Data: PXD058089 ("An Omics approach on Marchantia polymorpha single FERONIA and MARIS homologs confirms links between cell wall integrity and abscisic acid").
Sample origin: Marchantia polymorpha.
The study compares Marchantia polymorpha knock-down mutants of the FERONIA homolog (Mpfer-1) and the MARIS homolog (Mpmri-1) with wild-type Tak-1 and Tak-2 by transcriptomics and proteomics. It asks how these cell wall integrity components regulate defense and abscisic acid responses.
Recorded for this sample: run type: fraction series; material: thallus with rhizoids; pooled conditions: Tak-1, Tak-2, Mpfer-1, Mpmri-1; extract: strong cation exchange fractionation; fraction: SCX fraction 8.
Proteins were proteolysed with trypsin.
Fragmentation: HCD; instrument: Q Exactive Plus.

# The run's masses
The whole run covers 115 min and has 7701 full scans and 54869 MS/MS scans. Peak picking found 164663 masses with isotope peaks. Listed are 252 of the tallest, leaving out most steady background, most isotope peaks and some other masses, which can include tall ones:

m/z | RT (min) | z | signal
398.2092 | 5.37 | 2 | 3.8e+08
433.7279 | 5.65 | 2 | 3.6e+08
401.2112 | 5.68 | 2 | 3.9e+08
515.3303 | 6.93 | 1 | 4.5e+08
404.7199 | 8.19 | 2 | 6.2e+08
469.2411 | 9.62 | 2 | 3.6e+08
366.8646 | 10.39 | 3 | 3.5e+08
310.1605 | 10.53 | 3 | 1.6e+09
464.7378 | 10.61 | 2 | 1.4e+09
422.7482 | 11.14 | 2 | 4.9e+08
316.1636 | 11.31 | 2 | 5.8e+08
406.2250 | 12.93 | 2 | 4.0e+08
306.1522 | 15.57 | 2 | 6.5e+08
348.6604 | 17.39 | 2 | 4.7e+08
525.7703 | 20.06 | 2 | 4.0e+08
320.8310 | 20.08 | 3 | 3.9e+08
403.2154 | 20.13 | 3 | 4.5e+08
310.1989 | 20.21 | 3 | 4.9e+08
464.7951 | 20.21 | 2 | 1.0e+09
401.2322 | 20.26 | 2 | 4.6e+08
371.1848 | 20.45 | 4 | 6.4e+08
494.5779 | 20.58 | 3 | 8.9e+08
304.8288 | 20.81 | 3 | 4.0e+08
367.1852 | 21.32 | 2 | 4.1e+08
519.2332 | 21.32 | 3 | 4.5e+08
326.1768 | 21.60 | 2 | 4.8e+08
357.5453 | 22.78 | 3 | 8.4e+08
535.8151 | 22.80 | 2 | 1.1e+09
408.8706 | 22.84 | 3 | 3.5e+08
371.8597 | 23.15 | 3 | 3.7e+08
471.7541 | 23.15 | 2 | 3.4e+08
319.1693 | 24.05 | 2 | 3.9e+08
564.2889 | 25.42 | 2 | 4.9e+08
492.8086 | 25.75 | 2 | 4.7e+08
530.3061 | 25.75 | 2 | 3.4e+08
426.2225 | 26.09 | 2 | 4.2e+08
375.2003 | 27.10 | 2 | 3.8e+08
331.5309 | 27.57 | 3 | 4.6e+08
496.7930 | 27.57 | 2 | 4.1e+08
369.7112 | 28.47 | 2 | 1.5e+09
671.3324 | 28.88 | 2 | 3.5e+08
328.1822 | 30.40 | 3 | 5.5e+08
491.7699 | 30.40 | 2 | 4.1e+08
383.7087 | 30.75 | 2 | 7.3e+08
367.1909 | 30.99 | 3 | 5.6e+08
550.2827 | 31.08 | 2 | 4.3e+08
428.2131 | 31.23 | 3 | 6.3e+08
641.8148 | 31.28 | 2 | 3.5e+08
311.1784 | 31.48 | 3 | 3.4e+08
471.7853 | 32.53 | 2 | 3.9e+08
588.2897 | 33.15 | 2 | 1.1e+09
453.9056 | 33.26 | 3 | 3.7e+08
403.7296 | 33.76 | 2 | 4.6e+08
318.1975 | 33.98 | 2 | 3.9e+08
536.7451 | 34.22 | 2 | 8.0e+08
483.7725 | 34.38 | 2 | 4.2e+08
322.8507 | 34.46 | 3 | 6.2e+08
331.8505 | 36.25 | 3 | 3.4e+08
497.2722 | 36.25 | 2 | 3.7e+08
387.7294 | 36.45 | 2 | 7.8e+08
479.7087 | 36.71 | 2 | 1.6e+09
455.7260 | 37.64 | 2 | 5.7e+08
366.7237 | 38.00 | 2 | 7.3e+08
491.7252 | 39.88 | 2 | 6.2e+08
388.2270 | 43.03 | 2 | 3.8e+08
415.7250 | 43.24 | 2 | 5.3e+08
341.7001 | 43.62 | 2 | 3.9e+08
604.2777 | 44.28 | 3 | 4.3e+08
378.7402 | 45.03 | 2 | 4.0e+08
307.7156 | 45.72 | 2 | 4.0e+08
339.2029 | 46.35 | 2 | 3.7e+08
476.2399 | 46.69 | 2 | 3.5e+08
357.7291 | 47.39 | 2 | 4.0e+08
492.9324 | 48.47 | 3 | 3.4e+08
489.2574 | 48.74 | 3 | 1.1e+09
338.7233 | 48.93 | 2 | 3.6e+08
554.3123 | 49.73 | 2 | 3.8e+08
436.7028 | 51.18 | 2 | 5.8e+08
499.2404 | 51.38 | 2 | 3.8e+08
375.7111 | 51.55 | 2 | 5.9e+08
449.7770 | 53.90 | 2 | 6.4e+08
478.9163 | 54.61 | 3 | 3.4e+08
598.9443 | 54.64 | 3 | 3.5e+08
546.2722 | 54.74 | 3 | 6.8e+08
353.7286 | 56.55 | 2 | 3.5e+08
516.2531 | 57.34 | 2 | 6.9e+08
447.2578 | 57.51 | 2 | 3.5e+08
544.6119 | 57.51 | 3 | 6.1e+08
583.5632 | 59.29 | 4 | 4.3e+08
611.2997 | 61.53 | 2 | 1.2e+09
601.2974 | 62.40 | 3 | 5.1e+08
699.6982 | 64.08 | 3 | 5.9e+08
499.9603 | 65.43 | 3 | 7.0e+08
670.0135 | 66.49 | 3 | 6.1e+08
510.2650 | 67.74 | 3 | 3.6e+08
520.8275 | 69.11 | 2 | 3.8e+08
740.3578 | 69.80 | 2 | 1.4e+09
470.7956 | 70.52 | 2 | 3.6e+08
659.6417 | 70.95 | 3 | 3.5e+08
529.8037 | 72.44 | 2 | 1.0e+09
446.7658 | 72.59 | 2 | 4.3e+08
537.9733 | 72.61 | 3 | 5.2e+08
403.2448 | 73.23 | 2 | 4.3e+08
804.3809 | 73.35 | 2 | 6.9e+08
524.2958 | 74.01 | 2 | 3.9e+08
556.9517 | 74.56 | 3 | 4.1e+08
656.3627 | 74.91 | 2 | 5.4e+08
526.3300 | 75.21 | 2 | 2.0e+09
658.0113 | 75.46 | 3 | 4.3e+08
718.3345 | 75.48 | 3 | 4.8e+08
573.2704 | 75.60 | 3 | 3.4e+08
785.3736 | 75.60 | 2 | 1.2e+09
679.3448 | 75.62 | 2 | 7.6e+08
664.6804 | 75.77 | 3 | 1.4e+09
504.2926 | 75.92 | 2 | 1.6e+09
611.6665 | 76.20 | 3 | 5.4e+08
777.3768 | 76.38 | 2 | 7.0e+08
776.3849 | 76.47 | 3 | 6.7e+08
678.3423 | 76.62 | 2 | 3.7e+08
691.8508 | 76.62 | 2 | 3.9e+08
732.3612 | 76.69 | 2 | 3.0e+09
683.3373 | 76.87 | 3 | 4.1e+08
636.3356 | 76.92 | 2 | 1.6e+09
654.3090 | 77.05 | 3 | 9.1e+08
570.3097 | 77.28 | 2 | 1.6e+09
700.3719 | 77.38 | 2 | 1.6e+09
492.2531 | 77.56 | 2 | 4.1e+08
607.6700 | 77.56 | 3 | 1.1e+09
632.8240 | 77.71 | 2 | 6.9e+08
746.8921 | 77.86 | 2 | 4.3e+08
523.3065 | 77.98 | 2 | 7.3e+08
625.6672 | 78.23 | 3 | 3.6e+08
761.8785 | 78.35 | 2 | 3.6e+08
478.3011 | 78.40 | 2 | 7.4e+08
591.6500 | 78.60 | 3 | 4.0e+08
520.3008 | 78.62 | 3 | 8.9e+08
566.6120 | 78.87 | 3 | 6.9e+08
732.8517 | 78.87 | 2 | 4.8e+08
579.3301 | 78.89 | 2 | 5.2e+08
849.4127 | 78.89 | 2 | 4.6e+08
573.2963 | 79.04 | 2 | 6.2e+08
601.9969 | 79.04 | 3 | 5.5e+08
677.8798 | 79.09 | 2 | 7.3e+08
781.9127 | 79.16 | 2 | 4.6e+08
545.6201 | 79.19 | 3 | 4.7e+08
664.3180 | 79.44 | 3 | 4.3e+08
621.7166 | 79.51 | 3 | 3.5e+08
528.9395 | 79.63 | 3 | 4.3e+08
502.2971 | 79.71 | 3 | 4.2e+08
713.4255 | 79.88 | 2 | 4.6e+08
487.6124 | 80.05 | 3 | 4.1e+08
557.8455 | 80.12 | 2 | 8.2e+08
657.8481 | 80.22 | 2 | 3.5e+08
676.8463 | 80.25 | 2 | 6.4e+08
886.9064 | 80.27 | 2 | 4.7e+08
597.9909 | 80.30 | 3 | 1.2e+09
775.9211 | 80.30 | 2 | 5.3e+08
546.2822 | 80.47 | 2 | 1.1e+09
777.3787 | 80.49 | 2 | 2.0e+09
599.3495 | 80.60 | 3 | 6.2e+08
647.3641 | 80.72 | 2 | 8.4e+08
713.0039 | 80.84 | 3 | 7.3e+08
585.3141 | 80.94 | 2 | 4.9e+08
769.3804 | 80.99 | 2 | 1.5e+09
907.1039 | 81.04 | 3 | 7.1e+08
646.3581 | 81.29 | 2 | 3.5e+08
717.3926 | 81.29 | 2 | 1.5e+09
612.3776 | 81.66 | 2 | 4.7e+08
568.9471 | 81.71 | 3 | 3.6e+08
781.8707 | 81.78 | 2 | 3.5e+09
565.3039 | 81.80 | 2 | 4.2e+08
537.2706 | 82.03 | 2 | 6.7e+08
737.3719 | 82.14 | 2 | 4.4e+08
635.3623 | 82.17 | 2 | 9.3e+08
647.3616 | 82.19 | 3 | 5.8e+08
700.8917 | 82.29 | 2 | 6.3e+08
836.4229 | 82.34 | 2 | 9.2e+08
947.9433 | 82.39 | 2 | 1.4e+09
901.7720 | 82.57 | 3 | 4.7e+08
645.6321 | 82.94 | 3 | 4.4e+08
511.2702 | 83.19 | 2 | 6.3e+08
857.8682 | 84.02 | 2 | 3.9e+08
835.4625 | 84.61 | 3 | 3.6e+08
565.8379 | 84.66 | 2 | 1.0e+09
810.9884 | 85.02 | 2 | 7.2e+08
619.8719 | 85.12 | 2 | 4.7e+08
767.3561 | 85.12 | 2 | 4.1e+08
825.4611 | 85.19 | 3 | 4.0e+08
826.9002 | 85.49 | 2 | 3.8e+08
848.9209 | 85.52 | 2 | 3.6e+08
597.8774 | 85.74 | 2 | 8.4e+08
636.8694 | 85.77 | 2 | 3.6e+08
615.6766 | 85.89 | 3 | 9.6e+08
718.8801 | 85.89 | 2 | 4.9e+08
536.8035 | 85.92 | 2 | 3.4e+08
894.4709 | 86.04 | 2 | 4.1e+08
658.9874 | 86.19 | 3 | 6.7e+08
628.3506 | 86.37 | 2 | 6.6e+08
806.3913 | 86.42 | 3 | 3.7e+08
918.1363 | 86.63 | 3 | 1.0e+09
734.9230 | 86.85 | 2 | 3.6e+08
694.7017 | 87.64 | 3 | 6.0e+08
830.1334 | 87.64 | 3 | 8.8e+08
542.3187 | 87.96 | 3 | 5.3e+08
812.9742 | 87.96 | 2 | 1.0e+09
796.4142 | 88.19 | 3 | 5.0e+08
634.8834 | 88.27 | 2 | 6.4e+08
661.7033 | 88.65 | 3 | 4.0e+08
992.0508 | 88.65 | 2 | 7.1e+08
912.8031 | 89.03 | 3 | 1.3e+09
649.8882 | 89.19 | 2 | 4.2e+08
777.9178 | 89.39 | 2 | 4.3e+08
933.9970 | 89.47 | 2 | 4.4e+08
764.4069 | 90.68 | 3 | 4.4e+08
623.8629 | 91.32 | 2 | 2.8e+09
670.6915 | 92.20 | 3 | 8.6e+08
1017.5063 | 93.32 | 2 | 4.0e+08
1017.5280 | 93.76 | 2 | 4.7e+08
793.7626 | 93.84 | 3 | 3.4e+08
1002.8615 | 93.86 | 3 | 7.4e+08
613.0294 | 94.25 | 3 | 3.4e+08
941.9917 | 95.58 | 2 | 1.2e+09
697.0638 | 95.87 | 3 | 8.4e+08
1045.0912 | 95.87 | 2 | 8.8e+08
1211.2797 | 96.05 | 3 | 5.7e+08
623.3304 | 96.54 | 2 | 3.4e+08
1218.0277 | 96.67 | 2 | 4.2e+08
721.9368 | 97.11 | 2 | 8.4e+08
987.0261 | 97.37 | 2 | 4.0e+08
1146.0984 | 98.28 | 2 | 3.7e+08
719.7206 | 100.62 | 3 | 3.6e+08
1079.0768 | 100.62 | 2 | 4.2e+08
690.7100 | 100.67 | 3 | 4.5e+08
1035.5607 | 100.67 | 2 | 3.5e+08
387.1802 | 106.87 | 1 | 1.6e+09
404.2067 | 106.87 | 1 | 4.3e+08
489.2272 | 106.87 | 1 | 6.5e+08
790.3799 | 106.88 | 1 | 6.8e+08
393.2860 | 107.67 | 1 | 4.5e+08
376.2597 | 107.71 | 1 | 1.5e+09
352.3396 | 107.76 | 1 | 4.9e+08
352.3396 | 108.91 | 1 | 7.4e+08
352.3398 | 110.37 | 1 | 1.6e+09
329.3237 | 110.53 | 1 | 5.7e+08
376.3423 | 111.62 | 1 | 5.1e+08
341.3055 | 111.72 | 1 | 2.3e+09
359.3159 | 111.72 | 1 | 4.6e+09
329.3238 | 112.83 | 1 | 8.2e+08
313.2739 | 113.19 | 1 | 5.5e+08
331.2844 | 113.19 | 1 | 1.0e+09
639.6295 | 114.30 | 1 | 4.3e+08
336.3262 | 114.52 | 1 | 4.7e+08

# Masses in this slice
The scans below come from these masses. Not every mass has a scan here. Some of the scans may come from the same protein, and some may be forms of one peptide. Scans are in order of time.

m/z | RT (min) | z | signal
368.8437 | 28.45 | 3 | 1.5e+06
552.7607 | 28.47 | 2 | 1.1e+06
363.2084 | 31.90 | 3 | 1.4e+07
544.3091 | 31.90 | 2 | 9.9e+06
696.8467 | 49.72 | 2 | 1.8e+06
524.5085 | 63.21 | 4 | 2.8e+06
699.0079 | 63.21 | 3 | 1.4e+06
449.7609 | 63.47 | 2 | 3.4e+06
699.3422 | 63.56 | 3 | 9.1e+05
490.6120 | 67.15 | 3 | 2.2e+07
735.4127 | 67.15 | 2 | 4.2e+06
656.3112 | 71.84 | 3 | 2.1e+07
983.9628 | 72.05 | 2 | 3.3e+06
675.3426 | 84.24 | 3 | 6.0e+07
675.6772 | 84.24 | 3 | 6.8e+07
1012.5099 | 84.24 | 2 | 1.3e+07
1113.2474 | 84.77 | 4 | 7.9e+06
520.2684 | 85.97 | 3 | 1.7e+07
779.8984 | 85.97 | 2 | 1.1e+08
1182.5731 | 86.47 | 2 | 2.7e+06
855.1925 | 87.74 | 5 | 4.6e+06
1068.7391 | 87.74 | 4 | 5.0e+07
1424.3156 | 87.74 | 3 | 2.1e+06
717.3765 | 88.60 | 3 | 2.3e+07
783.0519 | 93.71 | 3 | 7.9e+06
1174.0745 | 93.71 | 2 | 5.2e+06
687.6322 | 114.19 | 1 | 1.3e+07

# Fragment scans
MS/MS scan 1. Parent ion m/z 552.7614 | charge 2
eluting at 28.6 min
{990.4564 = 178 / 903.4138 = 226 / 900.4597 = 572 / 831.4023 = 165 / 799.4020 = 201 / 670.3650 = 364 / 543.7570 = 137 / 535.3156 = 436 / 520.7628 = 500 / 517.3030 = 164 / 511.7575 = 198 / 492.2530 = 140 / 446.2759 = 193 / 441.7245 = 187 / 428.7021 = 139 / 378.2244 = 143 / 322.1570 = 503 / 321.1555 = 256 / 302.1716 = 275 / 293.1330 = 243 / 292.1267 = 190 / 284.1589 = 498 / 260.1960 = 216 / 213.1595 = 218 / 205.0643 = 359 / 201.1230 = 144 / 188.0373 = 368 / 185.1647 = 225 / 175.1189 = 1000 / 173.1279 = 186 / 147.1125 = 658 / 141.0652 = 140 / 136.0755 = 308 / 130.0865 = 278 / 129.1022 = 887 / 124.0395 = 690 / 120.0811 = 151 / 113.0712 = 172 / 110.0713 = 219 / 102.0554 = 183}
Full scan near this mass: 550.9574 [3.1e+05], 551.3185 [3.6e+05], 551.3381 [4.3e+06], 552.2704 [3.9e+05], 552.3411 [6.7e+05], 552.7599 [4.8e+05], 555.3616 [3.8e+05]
Proposed peptide: GM(+15.99)TESHWLK
Assignment confidence: high
Matched peaks: imm E = 102.0554; imm H = 110.0713; y1-H2O+ = 129.1022; y1-NH3+ = 130.0865; b2-CH4SO+ = 141.0652; y1+ = 147.1125; b2+ = 205.0643; y2+ = 260.1960; y7-H2O++ = 441.7245; y3+ = 446.2759; prec-CH4SO++ = 520.7628; prec-H2O++ = 543.7570; y5+ = 670.3650; y6+ = 799.4020; y7+ = 900.4597

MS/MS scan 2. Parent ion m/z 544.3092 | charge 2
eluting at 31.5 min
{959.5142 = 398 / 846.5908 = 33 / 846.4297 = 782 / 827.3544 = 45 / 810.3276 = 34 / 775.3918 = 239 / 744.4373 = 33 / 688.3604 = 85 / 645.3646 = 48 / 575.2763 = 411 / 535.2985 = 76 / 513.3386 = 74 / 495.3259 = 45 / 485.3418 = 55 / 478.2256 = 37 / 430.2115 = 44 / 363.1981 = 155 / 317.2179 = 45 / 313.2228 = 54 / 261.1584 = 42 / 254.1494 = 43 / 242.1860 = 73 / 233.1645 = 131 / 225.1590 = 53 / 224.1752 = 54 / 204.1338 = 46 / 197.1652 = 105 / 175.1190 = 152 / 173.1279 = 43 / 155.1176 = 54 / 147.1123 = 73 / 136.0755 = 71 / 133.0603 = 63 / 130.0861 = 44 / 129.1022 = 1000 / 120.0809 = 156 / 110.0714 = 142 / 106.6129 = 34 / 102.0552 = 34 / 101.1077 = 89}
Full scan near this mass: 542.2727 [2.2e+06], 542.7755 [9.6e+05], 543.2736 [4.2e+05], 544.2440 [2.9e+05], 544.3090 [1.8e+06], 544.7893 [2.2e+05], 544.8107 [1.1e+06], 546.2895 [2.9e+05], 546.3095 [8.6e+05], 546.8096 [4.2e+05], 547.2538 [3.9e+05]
Proposed peptide: KLASLPDSTR
Assignment confidence: high
Matched peaks: a1+ = 101.1077; y1+ = 175.1190; b2-H2O+ = 224.1752; b2-NH3+ = 225.1590; b2+ = 242.1860; b3+ = 313.2228; y3+ = 363.1981; y4+ = 478.2256; a5+ = 485.3418; b5-H2O+ = 495.3259; b5+ = 513.3386; prec-H2O++ = 535.2985; y5+ = 575.2763; y6+ = 688.3604; y7+ = 775.3918; y8+ = 846.4297; y9+ = 959.5142

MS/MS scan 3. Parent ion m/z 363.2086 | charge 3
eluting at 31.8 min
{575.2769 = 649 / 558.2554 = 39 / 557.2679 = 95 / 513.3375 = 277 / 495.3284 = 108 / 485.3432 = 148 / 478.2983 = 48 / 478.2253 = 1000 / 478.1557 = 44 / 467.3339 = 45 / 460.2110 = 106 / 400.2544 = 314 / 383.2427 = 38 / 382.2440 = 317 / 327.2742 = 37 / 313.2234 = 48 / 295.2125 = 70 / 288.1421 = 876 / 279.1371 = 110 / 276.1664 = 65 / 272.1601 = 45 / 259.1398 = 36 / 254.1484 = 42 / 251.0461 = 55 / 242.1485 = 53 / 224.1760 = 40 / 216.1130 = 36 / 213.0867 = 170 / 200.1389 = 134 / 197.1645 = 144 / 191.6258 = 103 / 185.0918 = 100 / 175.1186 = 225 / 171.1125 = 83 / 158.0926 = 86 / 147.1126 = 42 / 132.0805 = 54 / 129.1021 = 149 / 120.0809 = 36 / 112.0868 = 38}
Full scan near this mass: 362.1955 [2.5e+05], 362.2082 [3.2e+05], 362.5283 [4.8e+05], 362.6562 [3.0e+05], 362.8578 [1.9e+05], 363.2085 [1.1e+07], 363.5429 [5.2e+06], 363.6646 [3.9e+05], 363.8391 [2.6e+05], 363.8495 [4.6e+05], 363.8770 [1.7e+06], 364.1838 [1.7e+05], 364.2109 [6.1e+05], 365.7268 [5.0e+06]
The same neutral mass as scan 2, at another charge and at about the same time. Recurring here: scan 2's b3+, b5+, y1+, y4+ and y5+.
Proposed peptide: KLASLPDSTR
Assignment confidence: high
Matched peaks: imm R-NH3 = 112.0868; y1-NH3+ = 158.0926; y1+ = 175.1186; PD-CO internal = 185.0918; b4-H2O++ = 191.6258; PD internal = 213.0867; b2-H2O+ = 224.1760; LAS-H2O internal = 254.1484; y2-NH3+ = 259.1398; LAS internal = 272.1601; y2+ = 276.1664; y5-H2O++ = 279.1371; y5++ = 288.1421; b3-H2O+ = 295.2125; b3+ = 313.2234; b4-H2O+ = 382.2440; b4+ = 400.2544; y4-H2O+ = 460.2110; y4+ = 478.2253; a5+ = 485.3432; b5-H2O+ = 495.3284; b5+ = 513.3375; y5-H2O+ = 557.2679; y5-NH3+ = 558.2554; y5+ = 575.2769

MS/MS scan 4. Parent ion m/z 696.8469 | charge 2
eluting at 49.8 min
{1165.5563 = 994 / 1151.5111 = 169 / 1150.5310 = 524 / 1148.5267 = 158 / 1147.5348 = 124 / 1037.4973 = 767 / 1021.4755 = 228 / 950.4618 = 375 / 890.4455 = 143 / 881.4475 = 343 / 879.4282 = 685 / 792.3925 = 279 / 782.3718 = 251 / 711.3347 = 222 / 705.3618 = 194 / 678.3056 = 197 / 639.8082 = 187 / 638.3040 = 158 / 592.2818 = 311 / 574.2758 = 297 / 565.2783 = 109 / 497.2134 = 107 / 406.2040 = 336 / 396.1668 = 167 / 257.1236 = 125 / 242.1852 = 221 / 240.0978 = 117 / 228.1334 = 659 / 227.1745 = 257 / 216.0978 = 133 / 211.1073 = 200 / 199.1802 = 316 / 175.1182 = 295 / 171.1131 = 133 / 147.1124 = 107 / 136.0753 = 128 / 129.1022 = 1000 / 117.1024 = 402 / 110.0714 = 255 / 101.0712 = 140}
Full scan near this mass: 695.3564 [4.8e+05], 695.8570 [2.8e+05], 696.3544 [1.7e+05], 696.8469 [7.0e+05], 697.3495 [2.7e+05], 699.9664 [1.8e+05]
Proposed peptide: VQQSASSLWGSSR
Assignment confidence: high
Matched peaks: imm Q = 101.0712; y1+ = 175.1182; b2-NH3+ = 211.1073; QS internal = 216.0978; b2+ = 228.1334; QQ internal = 257.1236; y4+ = 406.2040; y5-H2O+ = 574.2758; y5+ = 592.2818; y12-H2O++ = 638.3040; y6+ = 705.3618; y7+ = 792.3925; y8+ = 879.4282; y9+ = 950.4618; y10+ = 1037.4973; y11-H2O+ = 1147.5348; y11-NH3+ = 1148.5267; y11+ = 1165.5563

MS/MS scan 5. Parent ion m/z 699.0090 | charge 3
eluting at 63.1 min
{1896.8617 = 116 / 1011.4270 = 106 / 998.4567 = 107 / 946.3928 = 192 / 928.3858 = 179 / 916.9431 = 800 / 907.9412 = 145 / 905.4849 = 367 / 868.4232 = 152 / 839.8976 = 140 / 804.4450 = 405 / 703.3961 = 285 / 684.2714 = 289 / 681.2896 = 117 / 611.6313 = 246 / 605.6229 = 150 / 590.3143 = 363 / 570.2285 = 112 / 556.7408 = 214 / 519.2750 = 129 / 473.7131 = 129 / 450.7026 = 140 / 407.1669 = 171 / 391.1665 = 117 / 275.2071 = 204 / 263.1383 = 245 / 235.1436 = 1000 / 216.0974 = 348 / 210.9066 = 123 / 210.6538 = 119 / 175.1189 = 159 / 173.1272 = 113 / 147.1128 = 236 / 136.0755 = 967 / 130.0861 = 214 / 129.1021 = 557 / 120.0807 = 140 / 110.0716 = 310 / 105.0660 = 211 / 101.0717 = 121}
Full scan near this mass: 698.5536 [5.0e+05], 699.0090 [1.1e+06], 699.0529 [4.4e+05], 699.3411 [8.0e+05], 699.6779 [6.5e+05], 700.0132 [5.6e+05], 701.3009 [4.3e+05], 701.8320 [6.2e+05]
Proposed peptide: VYPGHDYGGPFTTIADEKK
Assignment confidence: high
Matched peaks: imm H = 110.0716; imm F = 120.0807; y1-H2O+ = 129.1021; y1-NH3+ = 130.0861; imm Y = 136.0755; y1+ = 147.1128; a2+ = 235.1436; b2+ = 263.1383; y2+ = 275.2071; PGHD internal = 407.1669; b9++ = 473.7131; y4+ = 519.2750; PGHDY internal = 570.2285; y5+ = 590.3143; y17+++ = 611.6313; y6+ = 703.3961; y7+ = 804.4450; y15++ = 839.8976; y16++ = 868.4232; y8+ = 905.4849; y17-H2O++ = 907.9412; y17++ = 916.9431; b9-H2O+ = 928.3858; b9+ = 946.3928

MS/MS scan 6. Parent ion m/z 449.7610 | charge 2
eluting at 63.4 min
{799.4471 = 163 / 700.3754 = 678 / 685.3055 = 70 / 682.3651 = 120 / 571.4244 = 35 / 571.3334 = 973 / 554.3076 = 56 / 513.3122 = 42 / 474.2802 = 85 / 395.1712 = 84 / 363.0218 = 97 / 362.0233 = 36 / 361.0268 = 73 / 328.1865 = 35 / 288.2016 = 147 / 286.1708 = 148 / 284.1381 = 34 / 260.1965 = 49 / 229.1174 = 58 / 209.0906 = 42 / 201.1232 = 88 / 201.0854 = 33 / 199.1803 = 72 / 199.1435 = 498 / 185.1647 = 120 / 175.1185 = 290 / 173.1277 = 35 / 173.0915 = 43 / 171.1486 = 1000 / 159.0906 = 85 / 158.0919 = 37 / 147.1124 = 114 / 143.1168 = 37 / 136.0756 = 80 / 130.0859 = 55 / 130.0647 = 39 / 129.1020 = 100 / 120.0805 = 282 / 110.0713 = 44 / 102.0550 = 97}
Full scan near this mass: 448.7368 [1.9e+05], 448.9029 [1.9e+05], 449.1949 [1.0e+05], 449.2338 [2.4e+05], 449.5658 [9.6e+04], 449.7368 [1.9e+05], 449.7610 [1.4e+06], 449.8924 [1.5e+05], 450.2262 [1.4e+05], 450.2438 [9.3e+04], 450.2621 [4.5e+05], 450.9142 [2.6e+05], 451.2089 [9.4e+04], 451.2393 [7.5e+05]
Proposed peptide: VVEPWLR
Assignment confidence: high
Matched peaks: imm E = 102.0550; y1-NH3+ = 158.0919; imm W = 159.0906; a2+ = 171.1486; y1+ = 175.1185; b2+ = 199.1435; VE-CO internal = 201.1232; VE internal = 229.1174; PW internal = 284.1381; y4++ = 286.1708; y2+ = 288.2016; b3+ = 328.1865; y3+ = 474.2802; y4-NH3+ = 554.3076; y4+ = 571.3334; y5-H2O+ = 682.3651; y5+ = 700.3754; y6+ = 799.4471

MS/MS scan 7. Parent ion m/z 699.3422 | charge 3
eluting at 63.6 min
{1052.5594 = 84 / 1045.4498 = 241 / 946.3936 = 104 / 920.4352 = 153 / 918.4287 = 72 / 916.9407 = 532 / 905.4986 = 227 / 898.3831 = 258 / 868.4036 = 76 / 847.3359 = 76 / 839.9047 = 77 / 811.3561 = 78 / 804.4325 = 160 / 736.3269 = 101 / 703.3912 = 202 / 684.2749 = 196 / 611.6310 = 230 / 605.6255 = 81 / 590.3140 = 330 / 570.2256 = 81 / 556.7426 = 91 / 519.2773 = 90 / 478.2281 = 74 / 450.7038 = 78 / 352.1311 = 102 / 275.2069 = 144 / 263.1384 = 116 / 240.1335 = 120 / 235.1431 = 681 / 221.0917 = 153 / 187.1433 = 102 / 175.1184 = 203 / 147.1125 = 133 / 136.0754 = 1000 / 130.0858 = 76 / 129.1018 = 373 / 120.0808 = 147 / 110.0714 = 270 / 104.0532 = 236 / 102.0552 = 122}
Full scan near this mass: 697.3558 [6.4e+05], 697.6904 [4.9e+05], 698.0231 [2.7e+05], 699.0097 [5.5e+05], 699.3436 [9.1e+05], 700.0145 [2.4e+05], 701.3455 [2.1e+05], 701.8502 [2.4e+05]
Proposed peptide: VYPGHDYGGPFTTIADEKK as its M+1 isotope
Assignment confidence: high
Matched peaks: imm E = 102.0552; imm H = 110.0714; imm F = 120.0808; y1-H2O+ = 129.1018; y1-NH3+ = 130.0858; imm Y = 136.0754; y1+ = 147.1125; YG internal = 221.0917; a2+ = 235.1431; b2+ = 263.1384; y2+ = 275.2069; y4+ = 519.2773; PGHDY internal = 570.2256; y5+ = 590.3140; y17+++ = 611.6310; y6+ = 703.3912; y7+ = 804.4325; y15++ = 839.9047; y16++ = 868.4036; y8+ = 905.4986; y17++ = 916.9407; b9+ = 946.3936; y9+ = 1052.5594

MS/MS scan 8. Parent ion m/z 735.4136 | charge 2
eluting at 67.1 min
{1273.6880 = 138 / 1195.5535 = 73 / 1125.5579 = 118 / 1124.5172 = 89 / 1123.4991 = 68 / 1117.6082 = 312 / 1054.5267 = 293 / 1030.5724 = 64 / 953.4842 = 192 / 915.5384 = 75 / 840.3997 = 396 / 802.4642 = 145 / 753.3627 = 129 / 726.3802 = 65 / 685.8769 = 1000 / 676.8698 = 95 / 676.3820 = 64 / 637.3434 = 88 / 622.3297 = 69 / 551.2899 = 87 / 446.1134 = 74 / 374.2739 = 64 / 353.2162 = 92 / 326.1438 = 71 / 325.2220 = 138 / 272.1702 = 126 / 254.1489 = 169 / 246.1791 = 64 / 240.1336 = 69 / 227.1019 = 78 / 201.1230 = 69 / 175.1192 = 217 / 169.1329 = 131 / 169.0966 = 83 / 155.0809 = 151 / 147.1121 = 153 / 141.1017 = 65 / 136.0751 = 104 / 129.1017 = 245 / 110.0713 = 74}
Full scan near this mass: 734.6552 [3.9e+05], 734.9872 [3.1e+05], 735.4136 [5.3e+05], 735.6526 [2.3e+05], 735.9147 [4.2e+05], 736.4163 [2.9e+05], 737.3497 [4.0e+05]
Proposed peptide: VPGVSDLALEDKVK
Assignment confidence: high
Matched peaks: y1-H2O+ = 129.1017; y1+ = 147.1121; PG internal = 155.0809; a2+ = 169.1329; y2+ = 246.1791; b3+ = 254.1489; a4+ = 325.2220; b4+ = 353.2162; y3+ = 374.2739; y12++ = 637.3434; y13-H2O++ = 676.8698; y13++ = 685.8769; y7+ = 802.4642; y8+ = 915.5384; y9+ = 1030.5724; y10+ = 1117.6082; y12+ = 1273.6880
Probably co-isolated: AGAGSATLSMAYAAAR (2+, m/z 734.86): y1+ = 175.1192; y5+ = 551.2899; y6+ = 622.3297; y7+ = 753.3627; y8+ = 840.3997; y9+ = 953.4842; y10+ = 1054.5267

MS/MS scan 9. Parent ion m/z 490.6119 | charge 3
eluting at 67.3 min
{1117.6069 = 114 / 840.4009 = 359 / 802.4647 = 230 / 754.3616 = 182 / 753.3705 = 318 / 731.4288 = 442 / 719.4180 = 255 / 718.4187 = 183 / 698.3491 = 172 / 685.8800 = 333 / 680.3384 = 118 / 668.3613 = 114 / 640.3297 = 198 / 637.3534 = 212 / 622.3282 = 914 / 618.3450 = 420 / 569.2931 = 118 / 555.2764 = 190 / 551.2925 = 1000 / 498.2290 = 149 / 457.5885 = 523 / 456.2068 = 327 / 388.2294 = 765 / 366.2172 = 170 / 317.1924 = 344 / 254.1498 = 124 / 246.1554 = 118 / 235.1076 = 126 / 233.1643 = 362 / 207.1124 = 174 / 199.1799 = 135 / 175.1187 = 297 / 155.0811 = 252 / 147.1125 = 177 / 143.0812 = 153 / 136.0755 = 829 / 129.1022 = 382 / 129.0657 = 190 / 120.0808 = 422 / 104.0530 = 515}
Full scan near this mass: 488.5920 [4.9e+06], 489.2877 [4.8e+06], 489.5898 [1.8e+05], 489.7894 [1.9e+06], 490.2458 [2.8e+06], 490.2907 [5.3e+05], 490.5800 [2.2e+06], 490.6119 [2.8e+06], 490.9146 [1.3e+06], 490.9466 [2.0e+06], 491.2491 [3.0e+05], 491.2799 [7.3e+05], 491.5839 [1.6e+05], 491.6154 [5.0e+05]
Same neutral mass as scan 8, in a different charge state and at about the same time. Recurring here: that scan's b3+, y1+, y7+, y10+, y12++ and y13++.
Proposed peptide: VPGVSDLALEDKVK
Assignment confidence: high
Matched peaks: y1-H2O+ = 129.1022; y1+ = 147.1125; b3+ = 254.1498; y6++ = 366.2172; PGVSD internal = 456.2068; y13+++ = 457.5885; b6+ = 555.2764; PGVSDL internal = 569.2931; y5+ = 618.3450; y12++ = 637.3534; b7+ = 668.3613; y13++ = 685.8800; y6+ = 731.4288; y7+ = 802.4647; y10+ = 1117.6069

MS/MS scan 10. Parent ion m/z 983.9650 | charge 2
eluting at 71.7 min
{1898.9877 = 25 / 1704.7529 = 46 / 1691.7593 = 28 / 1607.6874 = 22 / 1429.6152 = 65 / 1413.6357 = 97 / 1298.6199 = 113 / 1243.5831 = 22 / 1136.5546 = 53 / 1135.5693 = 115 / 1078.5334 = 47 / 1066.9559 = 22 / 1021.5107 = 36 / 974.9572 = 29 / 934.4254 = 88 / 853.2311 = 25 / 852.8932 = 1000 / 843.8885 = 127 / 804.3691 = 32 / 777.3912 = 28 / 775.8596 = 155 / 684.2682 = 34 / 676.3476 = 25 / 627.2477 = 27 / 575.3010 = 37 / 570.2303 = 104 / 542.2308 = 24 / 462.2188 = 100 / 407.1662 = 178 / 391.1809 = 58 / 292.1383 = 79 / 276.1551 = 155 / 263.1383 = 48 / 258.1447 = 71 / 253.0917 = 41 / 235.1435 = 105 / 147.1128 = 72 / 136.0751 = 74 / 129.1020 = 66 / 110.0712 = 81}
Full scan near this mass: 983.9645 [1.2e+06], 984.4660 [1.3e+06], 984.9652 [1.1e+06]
Against scan 5, this peptide measures about 128.09 Da lighter. Recurring here: scan 5's b2+ and y1+. Shifted by that mass: scan 5's y4+ to 391.1809 (y3+ here), y5+ to 462.2188 (y4+ here), y6+ to 575.3010 (y5+ here), y7+ to 676.3476 (y6+ here), y8+ to 777.3912 (y7+ here).
Proposed peptide: VYPGHDYGGPFTTIADEK
Assignment confidence: high
Matched peaks: imm H = 110.0712; y1-H2O+ = 129.1020; imm Y = 136.0751; y1+ = 147.1128; a2+ = 235.1435; HD internal = 253.0917; y2-H2O+ = 258.1447; b2+ = 263.1383; y2+ = 276.1551; PGH internal = 292.1383; y3+ = 391.1809; PGHD internal = 407.1662; y4+ = 462.2188; PGHDY internal = 570.2303; y5+ = 575.3010; PGHDYG internal = 627.2477; y6+ = 676.3476; y14++ = 775.8596; y7+ = 777.3912; y15++ = 804.3691; y16-H2O++ = 843.8885; y16++ = 852.8932; y17++ = 934.4254; prec-H2O++ = 974.9572; y9+ = 1021.5107; y10+ = 1078.5334; y11+ = 1135.5693; y12+ = 1298.6199; y13+ = 1413.6357; b16+ = 1691.7593; y16+ = 1704.7529

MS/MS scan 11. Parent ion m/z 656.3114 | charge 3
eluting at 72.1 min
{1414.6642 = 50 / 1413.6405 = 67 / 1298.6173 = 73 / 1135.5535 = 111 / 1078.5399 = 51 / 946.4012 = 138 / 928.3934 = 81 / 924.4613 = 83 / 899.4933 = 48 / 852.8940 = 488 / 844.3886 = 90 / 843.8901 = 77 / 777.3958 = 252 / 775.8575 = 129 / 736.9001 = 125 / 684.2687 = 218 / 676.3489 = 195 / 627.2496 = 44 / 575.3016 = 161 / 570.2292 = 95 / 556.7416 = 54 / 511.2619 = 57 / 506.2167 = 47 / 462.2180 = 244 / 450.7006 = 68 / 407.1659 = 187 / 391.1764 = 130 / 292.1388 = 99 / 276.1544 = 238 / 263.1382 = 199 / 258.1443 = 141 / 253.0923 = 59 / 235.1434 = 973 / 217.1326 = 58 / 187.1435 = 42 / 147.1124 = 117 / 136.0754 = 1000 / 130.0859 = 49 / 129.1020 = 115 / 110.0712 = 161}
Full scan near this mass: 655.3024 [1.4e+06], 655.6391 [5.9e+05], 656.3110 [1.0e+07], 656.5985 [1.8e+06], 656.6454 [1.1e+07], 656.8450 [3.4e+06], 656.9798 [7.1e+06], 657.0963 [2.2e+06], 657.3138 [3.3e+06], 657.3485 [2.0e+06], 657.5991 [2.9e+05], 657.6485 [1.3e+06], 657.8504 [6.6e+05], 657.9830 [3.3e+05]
The same neutral mass as scan 10, in a different charge state and at about the same time. Recurring here: that scan's y6+, y7+, y10+, y11+, y12+, y13+, y14++ and y16++.
Proposed peptide: VYPGHDYGGPFTTIADEK
Assignment confidence: high
Matched peaks: imm H = 110.0712; y1-H2O+ = 129.1020; y1-NH3+ = 130.0859; imm Y = 136.0754; y1+ = 147.1124; a2+ = 235.1434; HD internal = 253.0923; y2-H2O+ = 258.1443; b2+ = 263.1382; y2+ = 276.1544; PGH internal = 292.1388; y3+ = 391.1764; PGHD internal = 407.1659; y4+ = 462.2180; y9++ = 511.2619; PGHDY internal = 570.2292; y5+ = 575.3016; PGHDYG internal = 627.2496; y6+ = 676.3489; y14++ = 775.8575; y7+ = 777.3958; y16-H2O++ = 843.8901; y16-NH3++ = 844.3886; y16++ = 852.8940; y8+ = 924.4613; b9-H2O+ = 928.3934; b9+ = 946.4012; y10+ = 1078.5399; y11+ = 1135.5535; y12+ = 1298.6173; y13+ = 1413.6405

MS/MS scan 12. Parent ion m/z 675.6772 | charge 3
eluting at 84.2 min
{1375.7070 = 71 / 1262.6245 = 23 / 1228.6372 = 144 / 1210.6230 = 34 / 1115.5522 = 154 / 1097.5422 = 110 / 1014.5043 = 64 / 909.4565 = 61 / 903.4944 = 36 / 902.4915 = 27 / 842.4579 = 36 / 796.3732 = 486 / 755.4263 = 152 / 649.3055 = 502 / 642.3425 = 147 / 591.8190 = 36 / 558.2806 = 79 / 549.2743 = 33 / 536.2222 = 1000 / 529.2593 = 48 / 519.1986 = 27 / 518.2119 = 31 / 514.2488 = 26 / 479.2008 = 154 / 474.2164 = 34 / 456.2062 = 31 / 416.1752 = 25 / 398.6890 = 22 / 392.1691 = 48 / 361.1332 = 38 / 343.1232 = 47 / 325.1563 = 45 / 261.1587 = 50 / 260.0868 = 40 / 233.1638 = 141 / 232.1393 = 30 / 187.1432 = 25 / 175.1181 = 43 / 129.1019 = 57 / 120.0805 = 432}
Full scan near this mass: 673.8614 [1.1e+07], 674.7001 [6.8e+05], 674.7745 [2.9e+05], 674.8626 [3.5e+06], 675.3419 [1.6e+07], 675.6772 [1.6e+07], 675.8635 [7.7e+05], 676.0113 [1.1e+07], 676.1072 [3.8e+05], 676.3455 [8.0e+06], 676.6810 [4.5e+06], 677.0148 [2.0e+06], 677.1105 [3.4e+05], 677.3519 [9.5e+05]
Proposed peptide: KDGDLLISGDTLFIGSC(+57.02)GR as its M+1 isotope
Assignment confidence: high
Matched peaks: imm F = 120.0805; y1+ = 175.1181; y2+ = 232.1393; LF-CO internal = 233.1638; SGD internal = 260.0868; LF internal = 261.1587; y6++ = 325.1563; SGDT internal = 361.1332; y3+ = 392.1691; y7++ = 398.6890; b4+ = 416.1752; y4+ = 479.2008; y5-H2O+ = 518.2119; y5-NH3+ = 519.1986; b5+ = 529.2593; y5+ = 536.2222; b11-H2O++ = 549.2743; b11++ = 558.2806; b6+ = 642.3425; y6+ = 649.3055; b7+ = 755.4263; y7+ = 796.3732; b8+ = 842.4579; y8+ = 909.4565; b10+ = 1014.5043; b11-H2O+ = 1097.5422; b11+ = 1115.5522; b12-H2O+ = 1210.6230; b12+ = 1228.6372; b13+ = 1375.7070

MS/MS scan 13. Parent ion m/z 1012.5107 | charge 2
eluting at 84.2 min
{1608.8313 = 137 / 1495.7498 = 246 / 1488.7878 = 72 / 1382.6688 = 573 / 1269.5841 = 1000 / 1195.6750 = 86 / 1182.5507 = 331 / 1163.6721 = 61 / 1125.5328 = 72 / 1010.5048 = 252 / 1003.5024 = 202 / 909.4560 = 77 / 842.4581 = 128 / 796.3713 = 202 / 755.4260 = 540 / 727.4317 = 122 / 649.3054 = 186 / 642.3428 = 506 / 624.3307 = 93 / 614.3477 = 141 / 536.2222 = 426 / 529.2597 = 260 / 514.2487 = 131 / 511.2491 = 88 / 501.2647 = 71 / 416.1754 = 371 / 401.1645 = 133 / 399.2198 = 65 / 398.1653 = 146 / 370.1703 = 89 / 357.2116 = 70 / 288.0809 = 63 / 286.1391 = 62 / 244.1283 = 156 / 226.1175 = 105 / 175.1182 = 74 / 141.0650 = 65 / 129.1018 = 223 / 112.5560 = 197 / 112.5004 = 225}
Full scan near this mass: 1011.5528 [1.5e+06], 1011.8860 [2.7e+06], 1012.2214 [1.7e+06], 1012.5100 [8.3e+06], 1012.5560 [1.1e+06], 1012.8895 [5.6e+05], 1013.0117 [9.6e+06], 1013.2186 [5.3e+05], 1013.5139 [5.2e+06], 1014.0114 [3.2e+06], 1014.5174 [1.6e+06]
Proposed peptide: KDGDLLISGDTLFIGSC(+57.02)GR
Assignment confidence: high
Matched peaks: y1+ = 175.1182; b2-H2O+ = 226.1175; b2+ = 244.1283; GDL internal = 286.1391; DGD internal = 288.0809; b4-H2O+ = 398.1653; GDLL internal = 399.2198; DGDL internal = 401.1645; b4+ = 416.1754; a5+ = 501.2647; b5-H2O+ = 511.2491; b5+ = 529.2597; y5+ = 536.2222; a6+ = 614.3477; b6-H2O+ = 624.3307; b6+ = 642.3428; y6+ = 649.3054; a7+ = 727.4317; b7+ = 755.4260; y7+ = 796.3713; b8+ = 842.4581; y8+ = 909.4560; prec-H2O++ = 1003.5024; y9+ = 1010.5048; y10+ = 1125.5328; y11+ = 1182.5507; y12+ = 1269.5841; y13+ = 1382.6688; b14+ = 1488.7878; y14+ = 1495.7498; y15+ = 1608.8313

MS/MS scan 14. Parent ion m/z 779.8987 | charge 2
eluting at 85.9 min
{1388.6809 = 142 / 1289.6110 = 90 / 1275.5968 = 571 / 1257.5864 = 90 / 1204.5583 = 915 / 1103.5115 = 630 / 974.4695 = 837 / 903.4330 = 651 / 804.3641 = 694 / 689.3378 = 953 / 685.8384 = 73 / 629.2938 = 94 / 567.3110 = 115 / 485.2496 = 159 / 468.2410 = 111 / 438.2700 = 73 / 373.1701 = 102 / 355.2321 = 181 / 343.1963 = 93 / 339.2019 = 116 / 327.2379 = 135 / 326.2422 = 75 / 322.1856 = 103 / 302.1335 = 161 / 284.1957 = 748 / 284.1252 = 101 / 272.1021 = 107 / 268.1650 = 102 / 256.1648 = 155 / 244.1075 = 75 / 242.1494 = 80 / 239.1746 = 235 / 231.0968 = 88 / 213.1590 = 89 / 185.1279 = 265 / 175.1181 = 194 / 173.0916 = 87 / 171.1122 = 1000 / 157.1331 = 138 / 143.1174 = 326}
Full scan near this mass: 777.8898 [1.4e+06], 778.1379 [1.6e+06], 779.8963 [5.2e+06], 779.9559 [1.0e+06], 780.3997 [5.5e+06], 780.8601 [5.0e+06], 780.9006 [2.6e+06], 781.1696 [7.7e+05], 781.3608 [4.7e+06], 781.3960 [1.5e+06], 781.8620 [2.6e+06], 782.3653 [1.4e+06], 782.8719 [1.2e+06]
Proposed peptide: VALATEAVDGFYFR
Assignment confidence: high
Matched peaks: a2+ = 143.1174; AL-CO internal = 157.1331; b2+ = 171.1122; AT internal = 173.0916; y1+ = 175.1181; AL internal = 185.1279; TE internal = 231.0968; ALA internal = 256.1648; ATE-H2O internal = 284.1252; b3+ = 284.1957; ATE internal = 302.1335; y2+ = 322.1856; a4+ = 327.2379; b4+ = 355.2321; ATEA internal = 373.1701; b5-H2O+ = 438.2700; y3+ = 485.2496; b6-H2O+ = 567.3110; y11-H2O++ = 629.2938; y12-H2O++ = 685.8384; y5+ = 689.3378; y6+ = 804.3641; y7+ = 903.4330; y8+ = 974.4695; y9+ = 1103.5115; y10+ = 1204.5583; y11-H2O+ = 1257.5864; y11+ = 1275.5968; y12+ = 1388.6809

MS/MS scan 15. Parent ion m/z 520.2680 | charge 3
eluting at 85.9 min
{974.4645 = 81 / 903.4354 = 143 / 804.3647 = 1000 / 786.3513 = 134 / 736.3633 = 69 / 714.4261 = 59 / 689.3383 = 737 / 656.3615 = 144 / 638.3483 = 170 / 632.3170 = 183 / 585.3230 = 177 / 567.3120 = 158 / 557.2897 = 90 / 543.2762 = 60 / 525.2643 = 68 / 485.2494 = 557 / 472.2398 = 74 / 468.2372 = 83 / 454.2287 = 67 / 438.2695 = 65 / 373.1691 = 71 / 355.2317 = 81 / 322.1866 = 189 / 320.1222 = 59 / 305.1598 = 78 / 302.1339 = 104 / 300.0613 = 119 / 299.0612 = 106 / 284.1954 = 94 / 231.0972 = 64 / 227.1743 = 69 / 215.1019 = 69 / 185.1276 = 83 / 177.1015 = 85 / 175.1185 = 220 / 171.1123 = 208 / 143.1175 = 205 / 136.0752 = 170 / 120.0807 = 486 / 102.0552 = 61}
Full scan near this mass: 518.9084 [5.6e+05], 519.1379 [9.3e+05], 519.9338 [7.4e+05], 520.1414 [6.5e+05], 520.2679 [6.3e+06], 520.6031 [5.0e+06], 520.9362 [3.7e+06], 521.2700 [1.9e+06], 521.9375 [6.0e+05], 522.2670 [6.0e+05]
The same neutral mass as scan 14, at another charge and at about the same time. Shared peaks include scan 14's b4+, y1+, y2+, y3+, y5+, y6+, y7+ and y8+.
Proposed peptide: VALATEAVDGFYFR
Assignment confidence: high
Matched peaks: imm E = 102.0552; imm F = 120.0807; imm Y = 136.0752; a2+ = 143.1175; b2+ = 171.1123; y1+ = 175.1185; AL internal = 185.1276; VD internal = 215.1019; TE internal = 231.0972; b3+ = 284.1954; ATE internal = 302.1339; y2-NH3+ = 305.1598; DGF internal = 320.1222; y2+ = 322.1866; b4+ = 355.2317; ATEA internal = 373.1691; b5-H2O+ = 438.2695; y3+ = 485.2494; b6-H2O+ = 567.3120; b6+ = 585.3230; y4+ = 632.3170; b7-H2O+ = 638.3483; b7+ = 656.3615; y5+ = 689.3383; y6-H2O+ = 786.3513; y6+ = 804.3647; y7+ = 903.4354; y8+ = 974.4645

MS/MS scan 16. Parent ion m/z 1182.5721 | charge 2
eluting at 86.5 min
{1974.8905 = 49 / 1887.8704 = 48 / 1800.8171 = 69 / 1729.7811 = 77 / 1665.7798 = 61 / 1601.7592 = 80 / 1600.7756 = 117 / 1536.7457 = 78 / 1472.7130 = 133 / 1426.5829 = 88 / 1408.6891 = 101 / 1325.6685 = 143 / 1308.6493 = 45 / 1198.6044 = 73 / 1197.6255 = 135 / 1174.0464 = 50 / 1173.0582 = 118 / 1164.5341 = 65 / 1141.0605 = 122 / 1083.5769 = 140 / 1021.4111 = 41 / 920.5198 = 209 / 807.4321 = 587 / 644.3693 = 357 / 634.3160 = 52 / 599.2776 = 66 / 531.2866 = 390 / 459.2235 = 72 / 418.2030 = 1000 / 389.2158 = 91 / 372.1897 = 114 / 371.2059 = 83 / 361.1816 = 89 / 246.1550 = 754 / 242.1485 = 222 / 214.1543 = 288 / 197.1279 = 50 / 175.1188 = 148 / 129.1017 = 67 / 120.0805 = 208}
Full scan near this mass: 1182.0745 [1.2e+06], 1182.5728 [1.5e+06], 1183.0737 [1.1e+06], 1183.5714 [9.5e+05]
Proposed peptide: QIFSSAEQM(+15.99)QNYIYLIGDAR as its M+1 isotope
Assignment confidence: high
Matched peaks: imm F = 120.0805; y1+ = 175.1188; a2+ = 214.1543; b2+ = 242.1485; y2+ = 246.1550; y3+ = 361.1816; b3-H2O+ = 371.2059; b3-NH3+ = 372.1897; b3+ = 389.2158; y4+ = 418.2030; b4-NH3+ = 459.2235; y5+ = 531.2866; b6+ = 634.3160; y6+ = 644.3693; y7+ = 807.4321; y8+ = 920.5198; y9+ = 1083.5769; prec-H2O++ = 1173.0582; y10+ = 1197.6255; y11-NH3+ = 1308.6493; y11+ = 1325.6685; b12-NH3+ = 1426.5829; y12+ = 1472.7130; y13+ = 1600.7756; y16+ = 1887.8704

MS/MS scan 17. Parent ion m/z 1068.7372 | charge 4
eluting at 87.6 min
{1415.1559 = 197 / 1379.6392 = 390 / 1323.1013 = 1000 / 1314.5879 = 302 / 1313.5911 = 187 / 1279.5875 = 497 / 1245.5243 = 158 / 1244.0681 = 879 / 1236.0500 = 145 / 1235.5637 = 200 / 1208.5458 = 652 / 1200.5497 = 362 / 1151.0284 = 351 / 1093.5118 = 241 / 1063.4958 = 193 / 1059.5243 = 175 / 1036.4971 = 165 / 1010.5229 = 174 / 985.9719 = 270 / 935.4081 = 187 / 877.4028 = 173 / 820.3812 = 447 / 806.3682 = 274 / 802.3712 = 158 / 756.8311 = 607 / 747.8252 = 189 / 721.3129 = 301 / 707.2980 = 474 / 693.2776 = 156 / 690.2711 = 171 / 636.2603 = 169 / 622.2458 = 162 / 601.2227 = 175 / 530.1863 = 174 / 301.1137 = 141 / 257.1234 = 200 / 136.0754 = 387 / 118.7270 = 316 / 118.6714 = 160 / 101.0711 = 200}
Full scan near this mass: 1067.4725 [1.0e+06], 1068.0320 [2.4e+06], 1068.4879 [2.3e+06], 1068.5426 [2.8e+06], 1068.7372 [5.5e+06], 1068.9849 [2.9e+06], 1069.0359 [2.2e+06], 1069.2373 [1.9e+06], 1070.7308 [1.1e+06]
Proposed peptide: QGDYTAALDSYQQALSAADDNTSADEIAALHSNC(+57.02)SFAHLK as its M+2 isotope
Assignment confidence: fairly high
Matched peaks: a1+ = 101.0711; imm Y = 136.0754; QQ internal = 257.1234; b3+ = 301.1137; b6+ = 636.2603; b7-NH3+ = 690.2711; b7+ = 707.2980; b8-H2O+ = 802.3712; b8+ = 820.3812; b9+ = 935.4081; y18++ = 985.9719; y19++ = 1036.4971; y9+ = 1063.4958; y20++ = 1093.5118; y21++ = 1151.0284; y10+ = 1200.5497; y22++ = 1208.5458; y23++ = 1244.0681; y24++ = 1279.5875; y25-NH3++ = 1314.5879; y25++ = 1323.1013; y26++ = 1379.6392; y27++ = 1415.1559

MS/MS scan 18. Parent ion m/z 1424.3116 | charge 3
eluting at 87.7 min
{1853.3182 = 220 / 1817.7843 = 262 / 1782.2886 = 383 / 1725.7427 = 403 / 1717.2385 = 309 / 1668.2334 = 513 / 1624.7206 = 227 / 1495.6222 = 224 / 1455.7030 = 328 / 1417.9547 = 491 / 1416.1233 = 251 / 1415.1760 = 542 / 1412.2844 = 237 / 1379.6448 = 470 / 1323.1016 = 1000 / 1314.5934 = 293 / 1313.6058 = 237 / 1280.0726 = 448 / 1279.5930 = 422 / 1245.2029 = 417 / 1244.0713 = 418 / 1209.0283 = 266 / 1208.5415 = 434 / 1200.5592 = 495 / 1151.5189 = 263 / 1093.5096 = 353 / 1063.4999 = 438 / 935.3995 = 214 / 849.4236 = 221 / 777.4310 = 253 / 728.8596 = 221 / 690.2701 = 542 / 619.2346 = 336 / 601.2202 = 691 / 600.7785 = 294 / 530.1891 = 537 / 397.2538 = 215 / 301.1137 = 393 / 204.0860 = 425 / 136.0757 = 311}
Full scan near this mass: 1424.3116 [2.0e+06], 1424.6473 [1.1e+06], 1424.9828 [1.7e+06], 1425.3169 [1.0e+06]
Proposed peptide: QGDYTAALDSYQQALSAADDNTSADEIAALHSNC(+57.02)SFAHLK as its M+1 isotope
Assignment confidence: medium
Also possible: Q(+0.98)GDYTAALDSYQQALSAADDNTSADEIAALHSNC(+57.02)SFAHLK (very low)
Deamidation and a 13C precursor both add about 1 Da.
Matched peaks under the best match: imm Y = 136.0757; b3+ = 301.1137; y3+ = 397.2538; y10++ = 600.7785; b6-NH3+ = 619.2346; b7-NH3+ = 690.2701; y15++ = 849.4236; b9+ = 935.3995; y9+ = 1063.4999; y20++ = 1093.5096; y10+ = 1200.5592; y22++ = 1208.5415; y23++ = 1244.0713; y24++ = 1279.5930; y25-NH3++ = 1314.5934; y25++ = 1323.1016; y26++ = 1379.6448; y27++ = 1415.1760; prec-H2O+++ = 1417.9547; y13+ = 1455.7030; b14-NH3+ = 1495.6222; y30++ = 1624.7206; y31++ = 1668.2334; y32-NH3++ = 1717.2385; y33++ = 1782.2886

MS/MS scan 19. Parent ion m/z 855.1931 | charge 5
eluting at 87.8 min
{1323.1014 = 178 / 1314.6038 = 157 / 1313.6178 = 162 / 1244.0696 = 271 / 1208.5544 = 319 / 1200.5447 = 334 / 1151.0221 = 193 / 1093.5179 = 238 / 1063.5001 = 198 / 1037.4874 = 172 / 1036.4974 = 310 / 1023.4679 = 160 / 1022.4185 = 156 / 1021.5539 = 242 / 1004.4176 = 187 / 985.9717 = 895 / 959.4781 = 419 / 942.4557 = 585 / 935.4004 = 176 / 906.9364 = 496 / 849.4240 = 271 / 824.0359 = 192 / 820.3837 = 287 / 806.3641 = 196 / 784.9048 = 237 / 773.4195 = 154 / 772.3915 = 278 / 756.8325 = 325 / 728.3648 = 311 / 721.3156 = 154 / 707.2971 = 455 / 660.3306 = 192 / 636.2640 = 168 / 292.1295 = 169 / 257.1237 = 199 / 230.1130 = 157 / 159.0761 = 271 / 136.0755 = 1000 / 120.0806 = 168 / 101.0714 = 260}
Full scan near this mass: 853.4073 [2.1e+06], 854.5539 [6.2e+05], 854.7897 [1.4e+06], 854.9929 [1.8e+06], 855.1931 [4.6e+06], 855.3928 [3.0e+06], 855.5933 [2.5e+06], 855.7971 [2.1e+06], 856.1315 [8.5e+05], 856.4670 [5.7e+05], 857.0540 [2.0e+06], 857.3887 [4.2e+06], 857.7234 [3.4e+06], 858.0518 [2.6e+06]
Proposed peptide: QGDYTAALDSYQQALSAADDNTSADEIAALHSNC(+57.02)SFAHLK as its M+2 isotope
Assignment confidence: fairly high
Matched peaks: a1+ = 101.0714; imm F = 120.0806; imm Y = 136.0755; SA internal = 159.0761; SAA internal = 230.1130; QQ internal = 257.1237; YQ internal = 292.1295; b6+ = 636.2640; b7+ = 707.2971; y13++ = 728.3648; y14++ = 784.9048; b8+ = 820.3837; y15++ = 849.4240; y16++ = 906.9364; b9+ = 935.4004; y17++ = 942.4557; y18++ = 985.9717; b10-H2O+ = 1004.4176; y19++ = 1036.4974; y9+ = 1063.5001; y20++ = 1093.5179; y21++ = 1151.0221; y10+ = 1200.5447; y22++ = 1208.5544; y23++ = 1244.0696; y25-NH3++ = 1314.6038; y25++ = 1323.1014

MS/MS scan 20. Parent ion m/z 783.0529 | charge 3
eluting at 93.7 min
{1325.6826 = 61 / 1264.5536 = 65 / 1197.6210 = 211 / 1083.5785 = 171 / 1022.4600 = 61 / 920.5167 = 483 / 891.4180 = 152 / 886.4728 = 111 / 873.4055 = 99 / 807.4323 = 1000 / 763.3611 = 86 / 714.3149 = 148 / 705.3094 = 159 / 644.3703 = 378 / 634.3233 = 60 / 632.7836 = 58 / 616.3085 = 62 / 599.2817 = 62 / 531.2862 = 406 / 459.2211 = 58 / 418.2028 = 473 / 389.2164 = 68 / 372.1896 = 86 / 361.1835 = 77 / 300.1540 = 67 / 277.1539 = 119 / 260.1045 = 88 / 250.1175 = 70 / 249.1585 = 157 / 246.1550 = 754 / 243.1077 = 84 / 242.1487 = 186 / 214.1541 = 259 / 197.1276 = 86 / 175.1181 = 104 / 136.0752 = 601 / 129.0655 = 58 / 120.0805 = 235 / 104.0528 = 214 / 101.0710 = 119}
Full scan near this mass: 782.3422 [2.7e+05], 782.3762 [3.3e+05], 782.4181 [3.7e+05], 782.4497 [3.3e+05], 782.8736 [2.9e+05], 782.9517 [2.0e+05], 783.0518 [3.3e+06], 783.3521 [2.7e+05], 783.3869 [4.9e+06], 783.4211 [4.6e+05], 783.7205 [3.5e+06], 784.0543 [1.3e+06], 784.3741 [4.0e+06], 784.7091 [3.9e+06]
Proposed peptide: QIFSSAEQMQNYIYLIGDAR
Assignment confidence: high
Matched peaks: a1+ = 101.0710; imm M = 104.0528; imm F = 120.0805; imm Y = 136.0752; y1+ = 175.1181; a2+ = 214.1541; b2+ = 242.1487; QN internal = 243.1077; y2+ = 246.1550; YI-CO internal = 249.1585; QM internal = 260.1045; YI internal = 277.1539; y3+ = 361.1835; b3-NH3+ = 372.1896; b3+ = 389.2164; y4+ = 418.2028; b4-NH3+ = 459.2211; y5+ = 531.2862; b6-H2O+ = 616.3085; b6+ = 634.3233; y6+ = 644.3703; b7+ = 763.3611; y7+ = 807.4323; b8-H2O+ = 873.4055; b8+ = 891.4180; y8+ = 920.5167; b9+ = 1022.4600; y9+ = 1083.5785; y10+ = 1197.6210; b11+ = 1264.5536; y11+ = 1325.6826

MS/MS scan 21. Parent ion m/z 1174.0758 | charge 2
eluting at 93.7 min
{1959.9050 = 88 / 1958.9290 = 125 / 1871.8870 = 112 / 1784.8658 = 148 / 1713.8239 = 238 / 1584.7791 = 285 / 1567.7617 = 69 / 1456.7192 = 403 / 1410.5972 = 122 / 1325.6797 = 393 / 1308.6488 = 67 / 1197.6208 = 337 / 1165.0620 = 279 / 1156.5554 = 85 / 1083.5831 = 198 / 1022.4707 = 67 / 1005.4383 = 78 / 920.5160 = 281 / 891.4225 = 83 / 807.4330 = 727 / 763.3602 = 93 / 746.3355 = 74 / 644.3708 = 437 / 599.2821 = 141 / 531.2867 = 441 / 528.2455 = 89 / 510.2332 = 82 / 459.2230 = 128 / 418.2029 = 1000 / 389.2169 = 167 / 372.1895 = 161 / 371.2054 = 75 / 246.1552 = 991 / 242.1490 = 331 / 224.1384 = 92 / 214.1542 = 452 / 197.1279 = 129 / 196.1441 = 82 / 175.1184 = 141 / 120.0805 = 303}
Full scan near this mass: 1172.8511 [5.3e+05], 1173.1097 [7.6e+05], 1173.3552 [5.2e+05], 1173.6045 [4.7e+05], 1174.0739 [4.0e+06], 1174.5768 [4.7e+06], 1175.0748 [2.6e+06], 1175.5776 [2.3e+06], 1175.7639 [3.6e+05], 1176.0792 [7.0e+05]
Same neutral mass as scan 20, at another charge and at about the same time. Recurring here: scan 20's y4+, y5+, y6+, y7+, y8+, y9+, y10+ and y11+.
Proposed peptide: QIFSSAEQMQNYIYLIGDAR
Assignment confidence: high
Matched peaks: imm F = 120.0805; y1+ = 175.1184; a2+ = 214.1542; b2-H2O+ = 224.1384; b2+ = 242.1490; y2+ = 246.1552; b3-H2O+ = 371.2054; b3-NH3+ = 372.1895; b3+ = 389.2169; y4+ = 418.2029; b4-NH3+ = 459.2230; y5+ = 531.2867; y6+ = 644.3708; b7-NH3+ = 746.3355; b7+ = 763.3602; y7+ = 807.4330; b8+ = 891.4225; y8+ = 920.5160; b9-NH3+ = 1005.4383; y9+ = 1083.5831; prec-H2O++ = 1165.0620; y10+ = 1197.6208; y11-NH3+ = 1308.6488; y11+ = 1325.6797; b12-NH3+ = 1410.5972; y12+ = 1456.7192; y13-NH3+ = 1567.7617; y13+ = 1584.7791; y14+ = 1713.8239; y15+ = 1784.8658; y16+ = 1871.8870; y17+ = 1958.9290

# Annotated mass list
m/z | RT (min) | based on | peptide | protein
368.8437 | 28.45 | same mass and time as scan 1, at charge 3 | GM(+15.99)TESHWLK | Metallo-beta-lactamase domain-containing protein (A0A176VJW4)
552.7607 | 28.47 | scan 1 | GM(+15.99)TESHWLK | Metallo-beta-lactamase domain-containing protein (A0A176VJW4)
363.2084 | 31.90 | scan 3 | KLASLPDSTR | Metallo-beta-lactamase domain-containing protein (A0A176VJW4)
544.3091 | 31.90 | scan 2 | KLASLPDSTR | Metallo-beta-lactamase domain-containing protein (A0A176VJW4)
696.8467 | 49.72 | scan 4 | VQQSASSLWGSSR | ABC transporter domain-containing protein (A0A176VHF3)
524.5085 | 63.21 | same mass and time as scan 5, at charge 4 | VYPGHDYGGPFTTIADEKK | Metallo-beta-lactamase domain-containing protein (A0A176VJW4)
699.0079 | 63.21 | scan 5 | VYPGHDYGGPFTTIADEKK | Metallo-beta-lactamase domain-containing protein (A0A176VJW4)
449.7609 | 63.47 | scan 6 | VVEPWLR | ABC transporter domain-containing protein (A0A176VHF3)
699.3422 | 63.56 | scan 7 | VYPGHDYGGPFTTIADEKK as its M+1 isotope | Metallo-beta-lactamase domain-containing protein (A0A176VJW4)
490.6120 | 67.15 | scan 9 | VPGVSDLALEDKVK | Metallo-beta-lactamase domain-containing protein (A0A176VJW4)
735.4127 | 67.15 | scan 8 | VPGVSDLALEDKVK | Metallo-beta-lactamase domain-containing protein (A0A176VJW4)
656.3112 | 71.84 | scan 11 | VYPGHDYGGPFTTIADEK | Metallo-beta-lactamase domain-containing protein (A0A176VJW4)
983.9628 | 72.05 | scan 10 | VYPGHDYGGPFTTIADEK | Metallo-beta-lactamase domain-containing protein (A0A176VJW4)
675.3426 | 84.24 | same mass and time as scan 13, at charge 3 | KDGDLLISGDTLFIGSC(+57.02)GR | Metallo-beta-lactamase domain-containing protein (A0A176VJW4)
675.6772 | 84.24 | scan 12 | KDGDLLISGDTLFIGSC(+57.02)GR as its M+1 isotope | Metallo-beta-lactamase domain-containing protein (A0A176VJW4)
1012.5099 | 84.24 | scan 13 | KDGDLLISGDTLFIGSC(+57.02)GR | Metallo-beta-lactamase domain-containing protein (A0A176VJW4)
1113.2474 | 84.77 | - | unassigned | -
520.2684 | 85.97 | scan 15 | VALATEAVDGFYFR | Metallo-beta-lactamase domain-containing protein (A0A176VJW4)
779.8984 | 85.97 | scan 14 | VALATEAVDGFYFR | Metallo-beta-lactamase domain-containing protein (A0A176VJW4)
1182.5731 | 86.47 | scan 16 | QIFSSAEQM(+15.99)QNYIYLIGDAR as its M+1 isotope | Metallo-beta-lactamase domain-containing protein (A0A176VJW4)
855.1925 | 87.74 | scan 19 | QGDYTAALDSYQQALSAADDNTSADEIAALHSNC(+57.02)SFAHLK as its M+2 isotope | Metallo-beta-lactamase domain-containing protein (A0A176VJW4)
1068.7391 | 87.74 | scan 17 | QGDYTAALDSYQQALSAADDNTSADEIAALHSNC(+57.02)SFAHLK as its M+2 isotope | Metallo-beta-lactamase domain-containing protein (A0A176VJW4)
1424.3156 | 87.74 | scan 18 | QGDYTAALDSYQQALSAADDNTSADEIAALHSNC(+57.02)SFAHLK as its M+1 isotope (uncertain) | Metallo-beta-lactamase domain-containing protein (A0A176VJW4), if the peptide is right
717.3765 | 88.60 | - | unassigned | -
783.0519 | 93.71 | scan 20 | QIFSSAEQMQNYIYLIGDAR | Metallo-beta-lactamase domain-containing protein (A0A176VJW4)
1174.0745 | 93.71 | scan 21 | QIFSSAEQMQNYIYLIGDAR | Metallo-beta-lactamase domain-containing protein (A0A176VJW4)
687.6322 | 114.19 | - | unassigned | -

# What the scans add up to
- Scans 1, 2, 3, 5, 7, 8, 9, 10, 11, 12, 13, 14, 15, 16, 17, 19, 20 and 21: 9 peptides of Metallo-beta-lactamase domain-containing protein (AXG93_3960s1260, A0A176VJW4). These scans cover residues 14-53, 115-128, 147-166, 221-234, 292-310, 328-356 and 362-370 of its 375 residues. Scan 18 may belong here too.
- Scans 4 and 6: 2 peptides of ABC transporter domain-containing protein (AXG93_2958s1370, A0A176VHF3). These scans cover residues 287-293 and 315-327 of its 333 residues.